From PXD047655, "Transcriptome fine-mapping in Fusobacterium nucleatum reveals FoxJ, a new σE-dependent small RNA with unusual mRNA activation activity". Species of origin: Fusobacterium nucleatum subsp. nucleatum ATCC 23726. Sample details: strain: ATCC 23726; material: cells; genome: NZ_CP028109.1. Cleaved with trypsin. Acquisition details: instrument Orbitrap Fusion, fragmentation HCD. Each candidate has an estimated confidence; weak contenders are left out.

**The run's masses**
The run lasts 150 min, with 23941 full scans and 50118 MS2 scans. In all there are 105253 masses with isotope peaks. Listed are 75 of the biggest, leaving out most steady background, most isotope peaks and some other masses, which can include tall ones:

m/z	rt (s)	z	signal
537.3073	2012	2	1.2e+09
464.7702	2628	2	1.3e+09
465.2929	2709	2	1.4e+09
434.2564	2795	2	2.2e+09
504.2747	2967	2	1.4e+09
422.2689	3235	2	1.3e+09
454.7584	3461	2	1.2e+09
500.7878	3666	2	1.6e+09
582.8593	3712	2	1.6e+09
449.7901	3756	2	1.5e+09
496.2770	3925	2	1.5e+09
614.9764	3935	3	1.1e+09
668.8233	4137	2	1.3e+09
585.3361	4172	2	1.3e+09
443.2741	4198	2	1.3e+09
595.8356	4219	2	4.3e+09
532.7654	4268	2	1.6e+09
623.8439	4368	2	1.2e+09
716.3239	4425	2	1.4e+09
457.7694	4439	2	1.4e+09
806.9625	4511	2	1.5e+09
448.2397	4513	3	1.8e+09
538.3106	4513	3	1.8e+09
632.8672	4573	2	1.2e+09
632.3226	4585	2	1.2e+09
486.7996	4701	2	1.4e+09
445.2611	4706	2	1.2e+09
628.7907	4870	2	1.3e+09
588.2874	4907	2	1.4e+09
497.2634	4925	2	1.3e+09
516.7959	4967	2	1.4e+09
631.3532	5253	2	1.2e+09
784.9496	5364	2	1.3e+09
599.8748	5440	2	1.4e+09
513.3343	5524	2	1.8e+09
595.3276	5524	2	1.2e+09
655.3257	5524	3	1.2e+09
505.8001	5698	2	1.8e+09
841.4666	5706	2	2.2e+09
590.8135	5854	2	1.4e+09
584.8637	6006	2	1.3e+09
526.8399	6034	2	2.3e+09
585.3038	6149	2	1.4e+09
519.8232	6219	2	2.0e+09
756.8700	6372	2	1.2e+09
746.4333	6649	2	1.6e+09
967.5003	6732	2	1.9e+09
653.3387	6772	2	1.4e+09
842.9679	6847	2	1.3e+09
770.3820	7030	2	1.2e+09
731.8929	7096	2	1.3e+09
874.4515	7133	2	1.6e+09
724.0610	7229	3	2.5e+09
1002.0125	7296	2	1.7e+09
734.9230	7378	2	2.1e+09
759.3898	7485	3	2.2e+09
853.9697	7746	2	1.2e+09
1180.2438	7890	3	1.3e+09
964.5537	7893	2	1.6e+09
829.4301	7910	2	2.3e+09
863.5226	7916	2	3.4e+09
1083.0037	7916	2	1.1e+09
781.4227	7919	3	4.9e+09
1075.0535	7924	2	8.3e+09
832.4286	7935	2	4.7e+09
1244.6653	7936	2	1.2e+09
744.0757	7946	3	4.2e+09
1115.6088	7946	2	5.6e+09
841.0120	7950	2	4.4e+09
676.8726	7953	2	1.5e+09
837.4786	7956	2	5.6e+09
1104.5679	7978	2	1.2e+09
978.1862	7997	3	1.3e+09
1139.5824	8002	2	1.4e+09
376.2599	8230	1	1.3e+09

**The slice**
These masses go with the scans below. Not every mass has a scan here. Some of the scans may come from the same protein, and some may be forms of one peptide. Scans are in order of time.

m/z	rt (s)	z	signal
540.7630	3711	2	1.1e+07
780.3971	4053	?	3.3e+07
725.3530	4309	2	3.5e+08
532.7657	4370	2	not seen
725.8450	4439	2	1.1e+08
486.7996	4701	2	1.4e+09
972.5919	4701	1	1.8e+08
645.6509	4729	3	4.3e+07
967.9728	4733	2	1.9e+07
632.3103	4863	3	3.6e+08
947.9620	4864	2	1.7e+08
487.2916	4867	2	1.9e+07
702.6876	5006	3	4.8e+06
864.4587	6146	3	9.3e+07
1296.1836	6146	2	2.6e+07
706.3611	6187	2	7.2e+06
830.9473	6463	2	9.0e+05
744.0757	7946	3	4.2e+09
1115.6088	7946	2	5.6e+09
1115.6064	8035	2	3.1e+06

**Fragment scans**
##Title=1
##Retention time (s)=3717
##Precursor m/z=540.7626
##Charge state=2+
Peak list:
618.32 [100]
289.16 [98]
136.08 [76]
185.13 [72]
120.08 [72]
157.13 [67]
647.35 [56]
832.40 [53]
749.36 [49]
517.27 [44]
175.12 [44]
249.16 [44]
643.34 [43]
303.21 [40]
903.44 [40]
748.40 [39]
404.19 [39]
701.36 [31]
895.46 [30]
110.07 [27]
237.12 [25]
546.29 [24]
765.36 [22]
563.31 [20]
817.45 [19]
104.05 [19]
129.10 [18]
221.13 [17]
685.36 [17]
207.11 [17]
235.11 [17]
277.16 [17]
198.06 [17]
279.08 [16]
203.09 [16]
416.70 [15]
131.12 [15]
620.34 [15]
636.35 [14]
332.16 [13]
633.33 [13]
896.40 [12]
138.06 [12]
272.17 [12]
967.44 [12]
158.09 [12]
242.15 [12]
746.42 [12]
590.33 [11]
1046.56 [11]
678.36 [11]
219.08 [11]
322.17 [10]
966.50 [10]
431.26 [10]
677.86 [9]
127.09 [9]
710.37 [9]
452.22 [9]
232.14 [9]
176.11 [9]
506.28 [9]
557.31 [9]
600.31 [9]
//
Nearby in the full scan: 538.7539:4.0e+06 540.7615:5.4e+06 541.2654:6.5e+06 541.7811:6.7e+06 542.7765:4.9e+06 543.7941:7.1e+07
What it could be: {"IAM(ox)MTLDGGR": "95%", "IAMM(ox)TLDGGR": "5%"}
Fragment annotation (first sequence): 175.12 is y(1); 232.14 is y(2); 289.16 is y(3); 404.19 is y(4); 517.27 is y(5); 618.32 is y(6); 749.36 is y(7); 896.40 is y(8); 967.44 is y(9); 185.13 is b(2); 332.16 is b(3); 158.09 is y(1)-NH3; 600.31 is y(6)-H2O; 832.40 is y(8)-CH4SO; 903.44 is y(9)-CH4SO; 157.13 is a(2); 104.05 is immonium M
Looks chimeric with: LQAYVTQAINTDKR (3+), giving 242.15 is b(2); 303.21 is y(2); 633.33 is y(5); 746.42 is y(6); 817.45 is y(7); 1046.56 is y(9)

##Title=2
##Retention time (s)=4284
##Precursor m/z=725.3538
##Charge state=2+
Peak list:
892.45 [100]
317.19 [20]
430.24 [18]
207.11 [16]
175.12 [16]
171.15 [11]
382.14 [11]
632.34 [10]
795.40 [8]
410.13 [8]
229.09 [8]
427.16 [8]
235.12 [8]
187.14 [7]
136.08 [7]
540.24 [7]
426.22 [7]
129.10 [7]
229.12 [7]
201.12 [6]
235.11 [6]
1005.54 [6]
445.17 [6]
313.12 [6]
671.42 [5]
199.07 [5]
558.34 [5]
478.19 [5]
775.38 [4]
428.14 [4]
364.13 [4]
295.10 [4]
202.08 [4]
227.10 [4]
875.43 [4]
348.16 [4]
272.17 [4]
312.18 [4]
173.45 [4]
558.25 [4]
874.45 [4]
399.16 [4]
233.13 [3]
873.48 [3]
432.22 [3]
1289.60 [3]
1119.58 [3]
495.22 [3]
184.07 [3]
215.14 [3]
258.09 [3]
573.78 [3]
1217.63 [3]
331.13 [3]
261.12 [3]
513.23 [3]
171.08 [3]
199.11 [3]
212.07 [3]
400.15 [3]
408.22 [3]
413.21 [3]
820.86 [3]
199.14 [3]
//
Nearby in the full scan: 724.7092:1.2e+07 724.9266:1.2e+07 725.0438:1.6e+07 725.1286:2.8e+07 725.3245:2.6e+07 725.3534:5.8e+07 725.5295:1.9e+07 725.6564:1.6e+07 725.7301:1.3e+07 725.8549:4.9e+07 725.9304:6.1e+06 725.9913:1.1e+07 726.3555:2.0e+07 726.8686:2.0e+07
What it could be: {"ESNNLPYSLDAAR": "99%"}
Fragment annotation: 175.12 is y(1); 317.19 is y(3); 432.22 is y(4); 632.34 is y(6); 795.40 is y(7); 892.45 is y(8); 1005.54 is y(9); 1119.58 is y(10); 331.13 is b(3); 445.17 is b(4); 558.25 is b(5); 874.45 is y(8)-H2O; 875.43 is y(8)-NH3; 199.07 is b(2)-H2O; 313.12 is b(3)-H2O; 427.16 is b(4)-H2O; 428.14 is b(4)-NH3; 540.24 is b(5)-H2O; 184.07 is internal SN-H2O; 201.12 is internal SL; 202.08 is internal SN; 229.09 is internal NN; 229.12 is internal LD; 233.13 is internal PY-CO; 261.12 is internal PY; 348.16 is internal PYS; 136.08 is immonium Y

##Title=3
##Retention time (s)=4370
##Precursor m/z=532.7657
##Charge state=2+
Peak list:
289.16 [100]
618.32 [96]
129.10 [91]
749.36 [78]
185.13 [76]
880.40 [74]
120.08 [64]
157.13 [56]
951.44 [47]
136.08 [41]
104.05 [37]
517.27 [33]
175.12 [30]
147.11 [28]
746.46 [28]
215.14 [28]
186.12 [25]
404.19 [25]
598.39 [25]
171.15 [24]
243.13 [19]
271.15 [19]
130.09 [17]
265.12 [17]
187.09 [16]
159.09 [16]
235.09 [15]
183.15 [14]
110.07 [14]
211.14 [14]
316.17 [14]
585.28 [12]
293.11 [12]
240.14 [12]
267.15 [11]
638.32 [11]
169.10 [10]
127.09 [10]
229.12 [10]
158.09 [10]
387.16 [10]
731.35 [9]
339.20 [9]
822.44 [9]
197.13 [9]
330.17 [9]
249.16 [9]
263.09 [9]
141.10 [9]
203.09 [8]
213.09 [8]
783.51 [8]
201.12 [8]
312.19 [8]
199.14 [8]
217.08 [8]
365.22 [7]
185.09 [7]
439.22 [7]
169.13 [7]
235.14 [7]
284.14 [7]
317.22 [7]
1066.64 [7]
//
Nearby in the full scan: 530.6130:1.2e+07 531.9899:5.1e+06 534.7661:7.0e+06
Against scan 1, the neutral mass is about 15.99 Da lighter. Recurring here: that scan's b(2), y(1), y(3), y(4), y(5), y(6) and y(7). Shifted by that mass: scan 1's b(3) to 316.17, y(8) to 880.40, y(9) to 951.44.
What it could be: {"IAMMTLDGGR": "99%"}
Fragment annotation: 175.12 is y(1); 289.16 is y(3); 404.19 is y(4); 517.27 is y(5); 618.32 is y(6); 749.36 is y(7); 880.40 is y(8); 951.44 is y(9); 185.13 is b(2); 316.17 is b(3); 158.09 is y(1)-NH3; 387.16 is y(4)-NH3; 731.35 is y(7)-H2O; 157.13 is a(2); 197.13 is internal TL-H2O; 201.12 is internal LD-CO; 203.09 is internal AM; 215.14 is internal TL; 229.12 is internal LD; 235.09 is internal MM-CO; 263.09 is internal MM; 330.17 is internal TLD; 104.05 is immonium M

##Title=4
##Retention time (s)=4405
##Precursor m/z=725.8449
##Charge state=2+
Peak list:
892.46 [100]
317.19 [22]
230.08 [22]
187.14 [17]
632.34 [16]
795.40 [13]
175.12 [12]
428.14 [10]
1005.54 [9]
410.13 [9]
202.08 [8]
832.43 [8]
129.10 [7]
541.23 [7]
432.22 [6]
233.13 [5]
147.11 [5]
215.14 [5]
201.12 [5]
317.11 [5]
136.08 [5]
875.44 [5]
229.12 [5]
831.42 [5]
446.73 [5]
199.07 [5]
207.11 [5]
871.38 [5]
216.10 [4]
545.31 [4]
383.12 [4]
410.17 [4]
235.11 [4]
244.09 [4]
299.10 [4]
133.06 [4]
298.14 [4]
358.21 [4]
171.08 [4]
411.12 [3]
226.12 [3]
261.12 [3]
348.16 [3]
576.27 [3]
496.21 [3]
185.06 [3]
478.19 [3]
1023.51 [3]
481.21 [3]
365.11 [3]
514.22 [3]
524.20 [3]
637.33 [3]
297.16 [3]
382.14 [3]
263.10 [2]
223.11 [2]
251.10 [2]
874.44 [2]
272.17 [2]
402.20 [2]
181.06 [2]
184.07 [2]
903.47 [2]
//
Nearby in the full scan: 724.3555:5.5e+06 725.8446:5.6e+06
What it could be: {"ESNN(deam)LPYSLDAAR": "50%", "ESN(deam)NLPYSLDAAR": "50%"}
Fragment annotation (first sequence): 175.12 is y(1); 317.19 is y(3); 432.22 is y(4); 545.31 is y(5); 632.34 is y(6); 795.40 is y(7); 892.46 is y(8); 446.73 is y(8)++; 1005.54 is y(9); 874.44 is y(8)-H2O; 875.44 is y(8)-NH3; 199.07 is b(2)-H2O; 428.14 is b(4)-H2O; 541.23 is b(5)-H2O; 184.07 is internal SN-H2O; 201.12 is internal SL; 202.08 is internal SN; 223.11 is internal YS-CO; 229.12 is internal N(deam)L; 230.08 is internal NN(deam); 233.13 is internal PY-CO; 251.10 is internal YS; 261.12 is internal PY; 299.10 is internal SNN(deam)-H2O; 317.11 is internal SNN(deam); 348.16 is internal PYS; 576.27 is internal PYSLD; 136.08 is immonium Y

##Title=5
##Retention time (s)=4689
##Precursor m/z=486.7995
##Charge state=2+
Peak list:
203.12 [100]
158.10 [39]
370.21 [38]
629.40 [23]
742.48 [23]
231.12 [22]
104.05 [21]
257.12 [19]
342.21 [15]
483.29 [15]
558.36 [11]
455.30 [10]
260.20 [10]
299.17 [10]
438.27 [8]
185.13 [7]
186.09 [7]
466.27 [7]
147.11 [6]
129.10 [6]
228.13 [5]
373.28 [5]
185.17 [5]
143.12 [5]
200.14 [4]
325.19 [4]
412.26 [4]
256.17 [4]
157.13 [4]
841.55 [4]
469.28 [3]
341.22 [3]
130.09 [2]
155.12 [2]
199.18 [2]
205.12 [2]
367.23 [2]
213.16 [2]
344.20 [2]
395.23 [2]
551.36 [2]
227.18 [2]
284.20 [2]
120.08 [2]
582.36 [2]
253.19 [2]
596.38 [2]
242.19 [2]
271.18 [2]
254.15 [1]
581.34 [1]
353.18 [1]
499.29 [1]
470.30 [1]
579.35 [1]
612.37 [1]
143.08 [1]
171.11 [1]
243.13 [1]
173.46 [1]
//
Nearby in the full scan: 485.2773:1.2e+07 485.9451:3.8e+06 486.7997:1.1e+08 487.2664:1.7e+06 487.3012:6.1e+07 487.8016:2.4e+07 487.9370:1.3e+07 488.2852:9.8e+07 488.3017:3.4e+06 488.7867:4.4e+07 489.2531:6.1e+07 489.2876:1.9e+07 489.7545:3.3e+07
What it could be: {"MVIAANIIK": "99%"}
Fragment annotation: 147.11 is y(1); 260.20 is y(2); 373.28 is y(3); 558.36 is y(5); 629.40 is y(6); 742.48 is y(7); 841.55 is y(8); 231.12 is b(2); 344.20 is b(3); 129.10 is y(1)-H2O; 130.09 is y(1)-NH3; 242.19 is y(2)-H2O; 470.30 is y(4)-NH3; 612.37 is y(6)-NH3; 203.12 is a(2); 143.08 is internal AA; 157.13 is internal IA-CO; 185.13 is internal IA; 185.17 is internal VI-CO; 186.09 is internal AN; 199.18 is internal II-CO; 200.14 is internal NI-CO; 213.16 is internal VI; 227.18 is internal II; 228.13 is internal NI; 256.17 is internal IAA; 257.12 is internal AAN; 284.20 is internal VIA; 299.17 is internal ANI; 341.22 is internal NII; 370.21 is internal IAAN; 412.26 is internal ANII; 104.05 is immonium M

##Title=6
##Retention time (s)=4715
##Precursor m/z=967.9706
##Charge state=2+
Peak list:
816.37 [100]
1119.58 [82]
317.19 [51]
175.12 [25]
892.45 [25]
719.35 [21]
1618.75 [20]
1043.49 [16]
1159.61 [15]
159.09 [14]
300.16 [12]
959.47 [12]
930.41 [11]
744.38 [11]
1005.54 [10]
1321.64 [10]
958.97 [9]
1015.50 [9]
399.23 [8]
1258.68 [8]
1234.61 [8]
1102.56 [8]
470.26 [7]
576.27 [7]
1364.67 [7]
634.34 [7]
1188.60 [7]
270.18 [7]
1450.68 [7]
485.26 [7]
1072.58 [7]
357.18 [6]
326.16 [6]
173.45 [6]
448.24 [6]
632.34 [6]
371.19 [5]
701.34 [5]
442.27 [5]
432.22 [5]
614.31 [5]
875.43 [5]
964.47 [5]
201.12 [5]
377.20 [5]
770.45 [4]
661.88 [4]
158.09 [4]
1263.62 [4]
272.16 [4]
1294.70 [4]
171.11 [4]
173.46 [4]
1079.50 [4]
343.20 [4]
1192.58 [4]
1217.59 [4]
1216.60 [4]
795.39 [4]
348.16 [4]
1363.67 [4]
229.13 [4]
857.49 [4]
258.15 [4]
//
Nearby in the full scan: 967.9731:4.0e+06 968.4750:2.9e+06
Compared with scan 2, the neutral mass is about 485.23 Da heavier. The peaks in common include scan 2's y(1), y(3), y(4), y(6), y(8), y(9) and y(10). Shifted by that mass: that scan's b(3) to 816.37 (b(7) here), b(4) to 930.41 (b(8) here), b(5) to 1043.49 (b(9) here).
What it could be: {"AAWRESN(deam)NLPYSLDAAR": "99%"}
Fragment annotation: 175.12 is y(1); 317.19 is y(3); 432.22 is y(4); 632.34 is y(6); 892.45 is y(8); 1005.54 is y(9); 1119.58 is y(10); 1234.61 is y(11); 1321.64 is y(12); 1450.68 is y(13); 485.26 is b(4); 614.31 is b(5); 701.34 is b(6); 816.37 is b(7); 930.41 is b(8); 1043.49 is b(9); 1618.75 is b(14); 158.09 is y(1)-NH3; 229.13 is y(2)-NH3; 875.43 is y(8)-NH3; 1102.56 is y(10)-NH3; 1216.60 is y(11)-H2O; 1217.59 is y(11)-NH3; 1015.50 is a(9); 958.97 is prec-H2O++; 959.47 is prec-NH3++; 201.12 is internal SL; 300.16 is internal LDA; 348.16 is internal PYS; 371.19 is internal LDAA; 576.27 is internal PYSLD; 159.09 is immonium W

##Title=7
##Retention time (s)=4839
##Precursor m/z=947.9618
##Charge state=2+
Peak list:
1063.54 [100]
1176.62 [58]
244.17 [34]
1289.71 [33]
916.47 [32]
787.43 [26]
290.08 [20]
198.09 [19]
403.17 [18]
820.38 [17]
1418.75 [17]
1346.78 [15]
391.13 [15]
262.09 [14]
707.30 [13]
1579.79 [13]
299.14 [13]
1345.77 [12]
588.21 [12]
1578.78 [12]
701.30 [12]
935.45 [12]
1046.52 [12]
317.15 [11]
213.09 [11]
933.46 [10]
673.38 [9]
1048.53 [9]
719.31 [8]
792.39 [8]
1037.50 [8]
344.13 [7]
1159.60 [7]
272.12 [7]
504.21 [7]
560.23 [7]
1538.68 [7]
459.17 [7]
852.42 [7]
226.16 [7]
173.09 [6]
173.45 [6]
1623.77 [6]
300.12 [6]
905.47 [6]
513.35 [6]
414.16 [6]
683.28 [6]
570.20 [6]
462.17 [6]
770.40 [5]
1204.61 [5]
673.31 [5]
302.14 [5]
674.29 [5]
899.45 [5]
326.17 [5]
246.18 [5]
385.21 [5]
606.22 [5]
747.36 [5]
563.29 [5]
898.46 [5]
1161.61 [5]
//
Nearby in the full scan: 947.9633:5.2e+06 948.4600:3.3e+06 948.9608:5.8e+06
What it could be: {"GSATC(cam)ELIFENC(cam)RIPK": "99%"}
Fragment annotation: 244.17 is y(2); 513.35 is y(4); 673.38 is y(5); 787.43 is y(6); 916.47 is y(7); 1063.54 is y(8); 1176.62 is y(9); 1289.71 is y(10); 1418.75 is y(11); 1578.78 is y(12); 317.15 is b(4); 606.22 is b(6); 719.31 is b(7); 1538.68 is b(13); 226.16 is y(2)-H2O; 770.40 is y(6)-NH3; 898.46 is y(7)-H2O; 899.45 is y(7)-NH3; 1046.52 is y(8)-NH3; 1159.60 is y(9)-NH3; 198.09 is b(3)-H2O; 299.14 is b(4)-H2O; 459.17 is b(5)-H2O; 588.21 is b(6)-H2O; 701.30 is b(7)-H2O; 173.09 is internal AT; 262.09 is internal TC(cam); 290.08 is internal C(cam)E; 391.13 is internal TC(cam)E; 403.17 is internal C(cam)EL; 462.17 is internal ATC(cam)E; 504.21 is internal TC(cam)EL; 560.23 is internal ENC(cam)R; 1579.79 is y(12) M+1

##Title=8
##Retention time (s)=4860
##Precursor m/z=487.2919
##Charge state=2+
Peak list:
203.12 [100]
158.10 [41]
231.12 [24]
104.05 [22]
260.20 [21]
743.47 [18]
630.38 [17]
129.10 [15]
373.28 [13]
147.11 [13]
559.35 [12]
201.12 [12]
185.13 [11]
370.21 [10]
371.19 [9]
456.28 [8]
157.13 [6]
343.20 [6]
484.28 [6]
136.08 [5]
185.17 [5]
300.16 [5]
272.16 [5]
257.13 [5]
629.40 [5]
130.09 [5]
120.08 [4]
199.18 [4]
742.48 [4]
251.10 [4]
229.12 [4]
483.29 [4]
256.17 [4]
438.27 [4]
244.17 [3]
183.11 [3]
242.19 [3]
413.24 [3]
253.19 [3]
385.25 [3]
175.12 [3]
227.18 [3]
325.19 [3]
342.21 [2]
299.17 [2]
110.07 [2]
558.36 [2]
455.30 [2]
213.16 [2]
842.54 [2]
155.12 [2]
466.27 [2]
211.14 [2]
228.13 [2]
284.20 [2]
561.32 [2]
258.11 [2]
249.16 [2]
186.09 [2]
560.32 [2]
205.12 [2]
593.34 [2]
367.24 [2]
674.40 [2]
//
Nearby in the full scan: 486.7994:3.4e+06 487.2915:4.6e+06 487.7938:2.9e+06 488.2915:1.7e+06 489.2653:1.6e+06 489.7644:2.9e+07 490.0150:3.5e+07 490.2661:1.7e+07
Compared with scan 5, this peptide measures about 0.98 Da heavier. The peaks in common include scan 5's b(2), y(1), y(2) and y(3). Moved by the same mass: that scan's y(5) to 559.35, y(6) to 630.38, y(7) to 743.47, y(8) to 842.54.
What it could be: {"MVIAAN(deam)IIK": "98%"}
Fragment annotation: 147.11 is y(1); 260.20 is y(2); 373.28 is y(3); 559.35 is y(5); 630.38 is y(6); 743.47 is y(7); 842.54 is y(8); 231.12 is b(2); 129.10 is y(1)-H2O; 130.09 is y(1)-NH3; 242.19 is y(2)-H2O; 203.12 is a(2); 157.13 is internal IA-CO; 185.13 is internal IA; 185.17 is internal VI-CO; 199.18 is internal II-CO; 201.12 is internal N(deam)I-CO; 213.16 is internal VI; 227.18 is internal II; 229.12 is internal N(deam)I; 256.17 is internal IAA; 258.11 is internal AAN(deam); 284.20 is internal VIA; 300.16 is internal AN(deam)I; 371.19 is internal IAAN(deam); 413.24 is internal AN(deam)II; 104.05 is immonium M

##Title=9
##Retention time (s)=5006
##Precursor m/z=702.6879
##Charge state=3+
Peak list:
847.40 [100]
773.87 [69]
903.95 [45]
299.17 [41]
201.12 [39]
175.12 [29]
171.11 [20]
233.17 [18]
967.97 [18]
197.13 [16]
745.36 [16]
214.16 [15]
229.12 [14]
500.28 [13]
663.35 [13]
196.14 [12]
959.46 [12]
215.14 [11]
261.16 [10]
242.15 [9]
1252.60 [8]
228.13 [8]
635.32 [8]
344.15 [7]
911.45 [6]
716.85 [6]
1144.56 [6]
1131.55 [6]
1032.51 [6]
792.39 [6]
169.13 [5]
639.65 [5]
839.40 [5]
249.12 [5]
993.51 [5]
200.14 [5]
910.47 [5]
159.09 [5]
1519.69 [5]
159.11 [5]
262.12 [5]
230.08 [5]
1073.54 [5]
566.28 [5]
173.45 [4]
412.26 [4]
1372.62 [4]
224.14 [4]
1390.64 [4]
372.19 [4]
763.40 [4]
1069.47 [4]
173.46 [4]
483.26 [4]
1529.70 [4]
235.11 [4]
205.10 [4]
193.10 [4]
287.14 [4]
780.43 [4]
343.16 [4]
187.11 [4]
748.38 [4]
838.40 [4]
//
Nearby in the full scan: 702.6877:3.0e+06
What it could be: {"AVQIFGGYGYTREYPVER at M+1": "99%"}
Fragment annotation: 175.12 is y(1); 500.28 is y(4); 663.35 is y(5); 792.39 is y(6); 635.32 is y(10)++; 716.85 is y(11)++; 745.36 is y(12)++; 773.87 is y(13)++; 847.40 is y(14)++; 903.95 is y(15)++; 967.97 is y(16)++; 171.11 is b(2); 299.17 is b(3); 412.26 is b(4); 287.14 is y(2)-NH3; 483.26 is y(4)-NH3; 1032.51 is y(8)-NH3; 1252.60 is y(10)-NH3; 1529.70 is y(13)-NH3; 838.40 is y(14)-H2O++; 959.46 is y(16)-NH3++; 169.13 is internal PV-CO; 197.13 is internal PV; 200.14 is internal VQ-CO; 201.12 is internal VE-CO; 205.10 is internal FG; 214.16 is internal QI-CO; 228.13 is internal VQ; 229.12 is internal VE; 233.17 is internal IF-CO; 242.15 is internal QI; 261.16 is internal IF; 262.12 is internal FGG

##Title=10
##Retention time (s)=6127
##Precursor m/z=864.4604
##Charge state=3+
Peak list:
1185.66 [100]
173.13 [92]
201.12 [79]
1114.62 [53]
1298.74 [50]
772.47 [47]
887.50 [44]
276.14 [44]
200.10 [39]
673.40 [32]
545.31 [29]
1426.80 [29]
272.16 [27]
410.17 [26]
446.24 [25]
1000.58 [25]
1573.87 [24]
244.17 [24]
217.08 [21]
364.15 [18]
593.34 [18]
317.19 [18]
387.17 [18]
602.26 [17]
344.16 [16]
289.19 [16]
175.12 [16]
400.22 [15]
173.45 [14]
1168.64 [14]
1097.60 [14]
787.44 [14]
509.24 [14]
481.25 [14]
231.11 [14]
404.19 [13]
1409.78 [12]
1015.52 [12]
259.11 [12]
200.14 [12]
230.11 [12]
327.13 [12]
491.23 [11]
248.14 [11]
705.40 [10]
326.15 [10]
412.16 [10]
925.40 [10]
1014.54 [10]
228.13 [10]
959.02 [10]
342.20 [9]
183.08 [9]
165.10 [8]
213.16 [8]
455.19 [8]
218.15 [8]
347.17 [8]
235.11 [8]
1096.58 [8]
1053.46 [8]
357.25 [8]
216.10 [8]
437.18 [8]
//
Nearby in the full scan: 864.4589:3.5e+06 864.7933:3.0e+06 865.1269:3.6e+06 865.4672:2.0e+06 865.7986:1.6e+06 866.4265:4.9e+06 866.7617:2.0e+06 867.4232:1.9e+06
What it could be: {"SLAQFQNTQFQIANLDVKVEAAR": "99%"}
Fragment annotation: 175.12 is y(1); 317.19 is y(3); 446.24 is y(4); 545.31 is y(5); 673.40 is y(6); 772.47 is y(7); 887.50 is y(8); 1000.58 is y(9); 1114.62 is y(10); 1185.66 is y(11); 593.34 is y(11)++; 1298.74 is y(12); 1426.80 is y(13); 1573.87 is y(14); 787.44 is y(14)++; 959.02 is y(17)++; 1096.58 is y(19)++; 201.12 is b(2); 272.16 is b(3); 400.22 is b(4); 1097.60 is y(10)-NH3; 1168.64 is y(11)-NH3; 1409.78 is y(13)-NH3; 705.40 is y(13)-NH3++; 1014.54 is y(18)-NH3++; 1015.52 is b(18)-NH3++; 173.13 is a(2); 244.17 is a(3); 200.10 is internal AQ; 200.14 is internal NL-CO; 216.10 is internal NT; 228.13 is internal NL; 230.11 is internal TQ; 248.14 is internal QF-CO; 276.14 is internal QF; 326.15 is internal QNT-H2O; 344.16 is internal QNT; 347.17 is internal AQF; 404.19 is internal QFQ; 491.23 is internal FQNT

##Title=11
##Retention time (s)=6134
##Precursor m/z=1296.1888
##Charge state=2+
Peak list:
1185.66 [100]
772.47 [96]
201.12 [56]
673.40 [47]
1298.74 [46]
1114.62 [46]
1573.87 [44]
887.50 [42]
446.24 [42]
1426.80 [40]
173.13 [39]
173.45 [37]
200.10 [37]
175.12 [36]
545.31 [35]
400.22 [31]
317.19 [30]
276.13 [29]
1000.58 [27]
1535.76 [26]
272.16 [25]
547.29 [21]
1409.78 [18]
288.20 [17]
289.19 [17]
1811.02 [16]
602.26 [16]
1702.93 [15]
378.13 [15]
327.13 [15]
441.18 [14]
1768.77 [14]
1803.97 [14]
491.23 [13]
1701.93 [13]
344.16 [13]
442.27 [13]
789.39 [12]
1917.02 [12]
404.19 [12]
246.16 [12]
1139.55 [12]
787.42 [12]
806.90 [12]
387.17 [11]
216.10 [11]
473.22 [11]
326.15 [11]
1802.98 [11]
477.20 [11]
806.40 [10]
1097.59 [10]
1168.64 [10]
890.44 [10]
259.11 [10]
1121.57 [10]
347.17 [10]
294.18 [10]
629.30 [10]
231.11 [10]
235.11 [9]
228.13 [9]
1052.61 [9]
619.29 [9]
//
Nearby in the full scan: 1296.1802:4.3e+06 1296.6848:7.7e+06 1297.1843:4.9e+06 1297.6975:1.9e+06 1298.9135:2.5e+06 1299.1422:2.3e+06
Same neutral mass as scan 10, in a different charge state and at about the same time. Recurring here: that scan's y(7), y(8), y(9), y(10), y(11), y(12), y(13) and y(14).
What it could be: {"SLAQFQNTQFQIANLDVKVEAAR": "99%"}
Fragment annotation: 175.12 is y(1); 246.16 is y(2); 317.19 is y(3); 446.24 is y(4); 545.31 is y(5); 673.40 is y(6); 772.47 is y(7); 887.50 is y(8); 1000.58 is y(9); 1114.62 is y(10); 1185.66 is y(11); 1298.74 is y(12); 1426.80 is y(13); 1573.87 is y(14); 1701.93 is y(15); 1802.98 is y(16); 1917.02 is y(17); 201.12 is b(2); 272.16 is b(3); 400.22 is b(4); 547.29 is b(5); 789.39 is b(7); 890.44 is b(8); 1097.59 is y(10)-NH3; 1168.64 is y(11)-NH3; 1409.78 is y(13)-NH3; 173.13 is a(2); 200.10 is internal AQ; 216.10 is internal NT; 228.13 is internal NL; 276.13 is internal QF; 326.15 is internal QNT-H2O; 344.16 is internal QNT; 347.17 is internal AQF; 404.19 is internal QFQ; 442.27 is internal DVKV; 491.23 is internal FQNT; 1702.93 is y(15) M+1; 1803.97 is y(16) M+1

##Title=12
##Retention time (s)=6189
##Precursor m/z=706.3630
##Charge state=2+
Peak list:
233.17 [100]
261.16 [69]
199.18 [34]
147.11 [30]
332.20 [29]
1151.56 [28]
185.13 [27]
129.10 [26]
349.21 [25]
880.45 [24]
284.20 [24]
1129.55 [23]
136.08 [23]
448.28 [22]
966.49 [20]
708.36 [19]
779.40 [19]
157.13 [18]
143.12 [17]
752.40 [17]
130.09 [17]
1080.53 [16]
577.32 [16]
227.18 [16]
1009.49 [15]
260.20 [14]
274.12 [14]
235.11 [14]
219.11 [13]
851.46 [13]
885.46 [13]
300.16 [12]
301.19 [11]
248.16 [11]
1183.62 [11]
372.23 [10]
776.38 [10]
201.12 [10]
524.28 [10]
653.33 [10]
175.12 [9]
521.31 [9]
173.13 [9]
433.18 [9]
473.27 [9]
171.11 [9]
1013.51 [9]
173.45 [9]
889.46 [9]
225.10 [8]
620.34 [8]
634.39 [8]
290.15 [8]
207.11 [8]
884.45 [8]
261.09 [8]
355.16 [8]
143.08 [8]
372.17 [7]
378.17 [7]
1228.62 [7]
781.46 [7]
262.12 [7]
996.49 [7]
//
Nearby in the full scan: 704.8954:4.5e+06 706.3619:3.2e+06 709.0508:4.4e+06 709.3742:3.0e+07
What it could be: {"LFAAETAMEVTTK": "99%"}
Fragment annotation: 147.11 is y(1); 248.16 is y(2); 349.21 is y(3); 448.28 is y(4); 577.32 is y(5); 708.36 is y(6); 779.40 is y(7); 880.45 is y(8); 1009.49 is y(9); 1080.53 is y(10); 1151.56 is y(11); 261.16 is b(2); 332.20 is b(3); 129.10 is y(1)-H2O; 130.09 is y(1)-NH3; 233.17 is a(2); 143.08 is internal AA; 173.13 is internal VT-CO; 201.12 is internal VT; 219.11 is internal FA; 261.09 is internal ME; 290.15 is internal FAA; 433.18 is internal ETAM
Looks chimeric with: LAVYDVVESVYR (2+), giving 175.12 is y(1); 185.13 is b(2); 284.20 is b(3); 524.28 is y(4); 653.33 is y(5); 752.40 is y(6); 851.46 is y(7); 966.49 is y(8); 1129.55 is y(9); 1228.62 is y(10)

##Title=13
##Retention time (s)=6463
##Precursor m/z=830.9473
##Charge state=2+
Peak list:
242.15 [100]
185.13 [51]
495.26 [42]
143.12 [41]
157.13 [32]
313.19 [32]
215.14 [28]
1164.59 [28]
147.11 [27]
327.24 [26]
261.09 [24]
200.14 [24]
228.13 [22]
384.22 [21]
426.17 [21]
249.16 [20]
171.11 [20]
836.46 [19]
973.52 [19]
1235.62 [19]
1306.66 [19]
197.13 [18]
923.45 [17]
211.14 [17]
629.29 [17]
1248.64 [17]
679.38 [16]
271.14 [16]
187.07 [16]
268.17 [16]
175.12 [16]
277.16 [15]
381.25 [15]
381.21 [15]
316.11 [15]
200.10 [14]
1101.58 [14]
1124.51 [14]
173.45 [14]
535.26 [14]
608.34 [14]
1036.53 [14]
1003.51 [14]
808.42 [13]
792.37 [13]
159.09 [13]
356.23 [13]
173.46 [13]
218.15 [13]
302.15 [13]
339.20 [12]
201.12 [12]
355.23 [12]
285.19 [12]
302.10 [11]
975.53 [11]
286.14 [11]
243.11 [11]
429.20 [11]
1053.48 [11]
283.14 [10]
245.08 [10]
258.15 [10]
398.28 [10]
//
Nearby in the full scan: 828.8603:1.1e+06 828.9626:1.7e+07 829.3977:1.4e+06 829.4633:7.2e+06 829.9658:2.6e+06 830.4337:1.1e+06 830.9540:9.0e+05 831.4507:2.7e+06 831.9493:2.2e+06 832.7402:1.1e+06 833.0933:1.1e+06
What it could be: {"ALGIAAGALDEAINYAK": "99%"}
Fragment annotation: 147.11 is y(1); 218.15 is y(2); 381.21 is y(3); 495.26 is y(4); 608.34 is y(5); 679.38 is y(6); 808.42 is y(7); 923.45 is y(8); 1036.53 is y(9); 1164.59 is y(11); 1235.62 is y(12); 1306.66 is y(13); 185.13 is b(2); 242.15 is b(3); 355.23 is b(4); 200.14 is y(2)-H2O; 201.12 is y(2)-NH3; 157.13 is a(2); 327.24 is a(4); 200.10 is internal AAG; 271.14 is internal AAGA; 313.19 is internal GIAA; 316.11 is internal DEA; 429.20 is internal ALDE

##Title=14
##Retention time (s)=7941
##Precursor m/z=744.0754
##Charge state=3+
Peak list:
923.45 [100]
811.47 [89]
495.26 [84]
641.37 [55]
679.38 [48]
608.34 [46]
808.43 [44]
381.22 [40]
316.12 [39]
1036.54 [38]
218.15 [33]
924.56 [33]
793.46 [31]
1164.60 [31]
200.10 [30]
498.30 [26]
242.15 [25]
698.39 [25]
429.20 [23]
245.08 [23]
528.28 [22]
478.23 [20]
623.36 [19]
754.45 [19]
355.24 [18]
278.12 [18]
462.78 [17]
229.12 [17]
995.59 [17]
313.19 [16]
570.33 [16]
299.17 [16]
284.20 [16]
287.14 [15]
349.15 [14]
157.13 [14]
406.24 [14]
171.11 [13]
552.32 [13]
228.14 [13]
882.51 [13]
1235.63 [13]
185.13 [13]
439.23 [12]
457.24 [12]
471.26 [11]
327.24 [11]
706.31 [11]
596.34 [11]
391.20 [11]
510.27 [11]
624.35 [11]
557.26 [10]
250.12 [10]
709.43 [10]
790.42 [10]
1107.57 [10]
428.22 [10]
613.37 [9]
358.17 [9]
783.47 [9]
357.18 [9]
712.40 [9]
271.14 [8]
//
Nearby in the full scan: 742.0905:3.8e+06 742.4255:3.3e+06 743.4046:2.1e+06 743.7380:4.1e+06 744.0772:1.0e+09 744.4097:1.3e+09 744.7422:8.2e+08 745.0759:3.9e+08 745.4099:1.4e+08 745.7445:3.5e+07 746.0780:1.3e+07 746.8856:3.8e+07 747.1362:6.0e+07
Relative to scan 13, the neutral mass is about 569.32 Da heavier. Shared peaks include that scan's y(4), y(5), y(6), y(7), y(8), y(9), y(11) and y(12). Moved by the same mass: scan 13's b(2) to 754.45 (b(8) here), b(3) to 811.47 (b(9) here), b(4) to 924.56 (b(10) here).
What it could be: {"IGIASQALGIAAGALDEAINYAK": "99%"}
Fragment annotation: 218.15 is y(2); 381.22 is y(3); 495.26 is y(4); 608.34 is y(5); 679.38 is y(6); 808.43 is y(7); 923.45 is y(8); 1036.54 is y(9); 1107.57 is y(10); 1164.60 is y(11); 1235.63 is y(12); 171.11 is b(2); 284.20 is b(3); 355.24 is b(4); 570.33 is b(6); 641.37 is b(7); 754.45 is b(8); 811.47 is b(9); 924.56 is b(10); 995.59 is b(11); 478.23 is y(4)-NH3; 790.42 is y(7)-H2O; 552.32 is b(6)-H2O; 623.36 is b(7)-H2O; 793.46 is b(9)-H2O; 327.24 is a(4); 613.37 is a(7); 783.47 is a(9); 157.13 is internal IA-CO; 185.13 is internal IA; 200.10 is internal QA; 228.14 is internal IN; 229.12 is internal LD; 242.15 is internal GIA; 245.08 is internal DE; 250.12 is internal NY-CO; 271.14 is internal AAGA; 278.12 is internal NY; 287.14 is internal ASQ; 299.17 is internal AIN; 313.19 is internal QAL; 316.12 is internal DEA; 349.15 is internal NYA; 357.18 is internal GALD; 358.17 is internal ASQA; 391.20 is internal INY; 428.22 is internal EAIN; 429.20 is internal ALDE

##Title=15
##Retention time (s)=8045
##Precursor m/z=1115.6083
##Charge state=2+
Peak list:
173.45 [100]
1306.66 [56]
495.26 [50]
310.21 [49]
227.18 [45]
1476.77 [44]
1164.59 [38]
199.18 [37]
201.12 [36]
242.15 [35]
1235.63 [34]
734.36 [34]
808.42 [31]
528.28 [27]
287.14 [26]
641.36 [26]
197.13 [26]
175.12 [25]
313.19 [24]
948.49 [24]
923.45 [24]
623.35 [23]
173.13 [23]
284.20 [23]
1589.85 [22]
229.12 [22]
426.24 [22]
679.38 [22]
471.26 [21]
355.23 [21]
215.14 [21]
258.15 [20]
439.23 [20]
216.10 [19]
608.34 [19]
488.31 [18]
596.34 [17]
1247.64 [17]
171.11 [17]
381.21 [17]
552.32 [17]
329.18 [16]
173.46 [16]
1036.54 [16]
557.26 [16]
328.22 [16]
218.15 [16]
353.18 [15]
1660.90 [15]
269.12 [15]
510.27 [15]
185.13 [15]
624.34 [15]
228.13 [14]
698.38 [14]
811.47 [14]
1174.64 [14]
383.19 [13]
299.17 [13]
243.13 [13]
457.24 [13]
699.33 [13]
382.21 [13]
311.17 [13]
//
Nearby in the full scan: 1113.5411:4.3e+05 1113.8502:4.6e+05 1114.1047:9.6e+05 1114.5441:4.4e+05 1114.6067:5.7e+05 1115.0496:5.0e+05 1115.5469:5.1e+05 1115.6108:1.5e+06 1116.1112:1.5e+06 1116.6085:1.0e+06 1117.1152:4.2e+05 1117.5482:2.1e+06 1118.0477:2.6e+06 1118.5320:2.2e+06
The same neutral mass as scan 14, in a different charge state, but 2 min later. Shared peaks include scan 14's y(4), y(5), y(6), y(7), y(8), y(9), y(11) and y(12).
What it could be: {"IGIASQALGIAAGALDEAINYAK": "99%"}
Fragment annotation: 218.15 is y(2); 381.21 is y(3); 495.26 is y(4); 608.34 is y(5); 679.38 is y(6); 808.42 is y(7); 923.45 is y(8); 1036.54 is y(9); 1164.59 is y(11); 1235.63 is y(12); 1306.66 is y(13); 1476.77 is y(15); 1589.85 is y(16); 1660.90 is y(17); 171.11 is b(2); 284.20 is b(3); 355.23 is b(4); 641.36 is b(7); 811.47 is b(9); 201.12 is y(2)-NH3; 552.32 is b(6)-H2O; 623.35 is b(7)-H2O; 624.34 is b(7)-NH3; 242.15 is internal GIA; 269.12 is internal ASQ-H2O; 287.14 is internal ASQ; 299.17 is internal AIN; 313.19 is internal QAL; 329.18 is internal GIAS

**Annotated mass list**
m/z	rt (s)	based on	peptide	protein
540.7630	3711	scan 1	IAM(ox)MTLDGGR (site uncertain)	bcd2
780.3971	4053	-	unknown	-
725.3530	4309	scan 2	ESNNLPYSLDAAR	bcd2
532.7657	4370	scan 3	IAMMTLDGGR	bcd2
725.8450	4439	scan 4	ESNN(deam)LPYSLDAAR (site uncertain)	bcd2
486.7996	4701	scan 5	MVIAANIIK	bcd2
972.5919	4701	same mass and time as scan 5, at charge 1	MVIAANIIK	bcd2
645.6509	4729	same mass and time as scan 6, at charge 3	AAWRESN(deam)NLPYSLDAAR	bcd2
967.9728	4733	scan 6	AAWRESN(deam)NLPYSLDAAR	bcd2
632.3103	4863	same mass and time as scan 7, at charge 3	GSATC(cam)ELIFENC(cam)RIPK	bcd2
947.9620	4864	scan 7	GSATC(cam)ELIFENC(cam)RIPK	bcd2
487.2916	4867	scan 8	MVIAAN(deam)IIK	bcd2
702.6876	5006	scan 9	AVQIFGGYGYTREYPVER at M+1	bcd2
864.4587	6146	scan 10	SLAQFQNTQFQIANLDVKVEAAR	bcd2
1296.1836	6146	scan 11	SLAQFQNTQFQIANLDVKVEAAR	bcd2
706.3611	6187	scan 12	LFAAETAMEVTTK	bcd2
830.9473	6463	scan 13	ALGIAAGALDEAINYAK	bcd2
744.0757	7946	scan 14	IGIASQALGIAAGALDEAINYAK	bcd2
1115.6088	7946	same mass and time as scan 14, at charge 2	IGIASQALGIAAGALDEAINYAK	bcd2
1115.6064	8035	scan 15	IGIASQALGIAAGALDEAINYAK	bcd2

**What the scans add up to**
- Scans 1, 2, 3, 4, 5, 6, 7, 8, 9, 10, 11, 12, 13, 14 and 15: 10 peptides of Acyl-CoA dehydrogenase, C-terminal domain protein (bcd2, D5RDU9). These scans cover residues 208-223, 236-268, 276-298, 304-320, 323-353 and 373-381 of its 381 residues.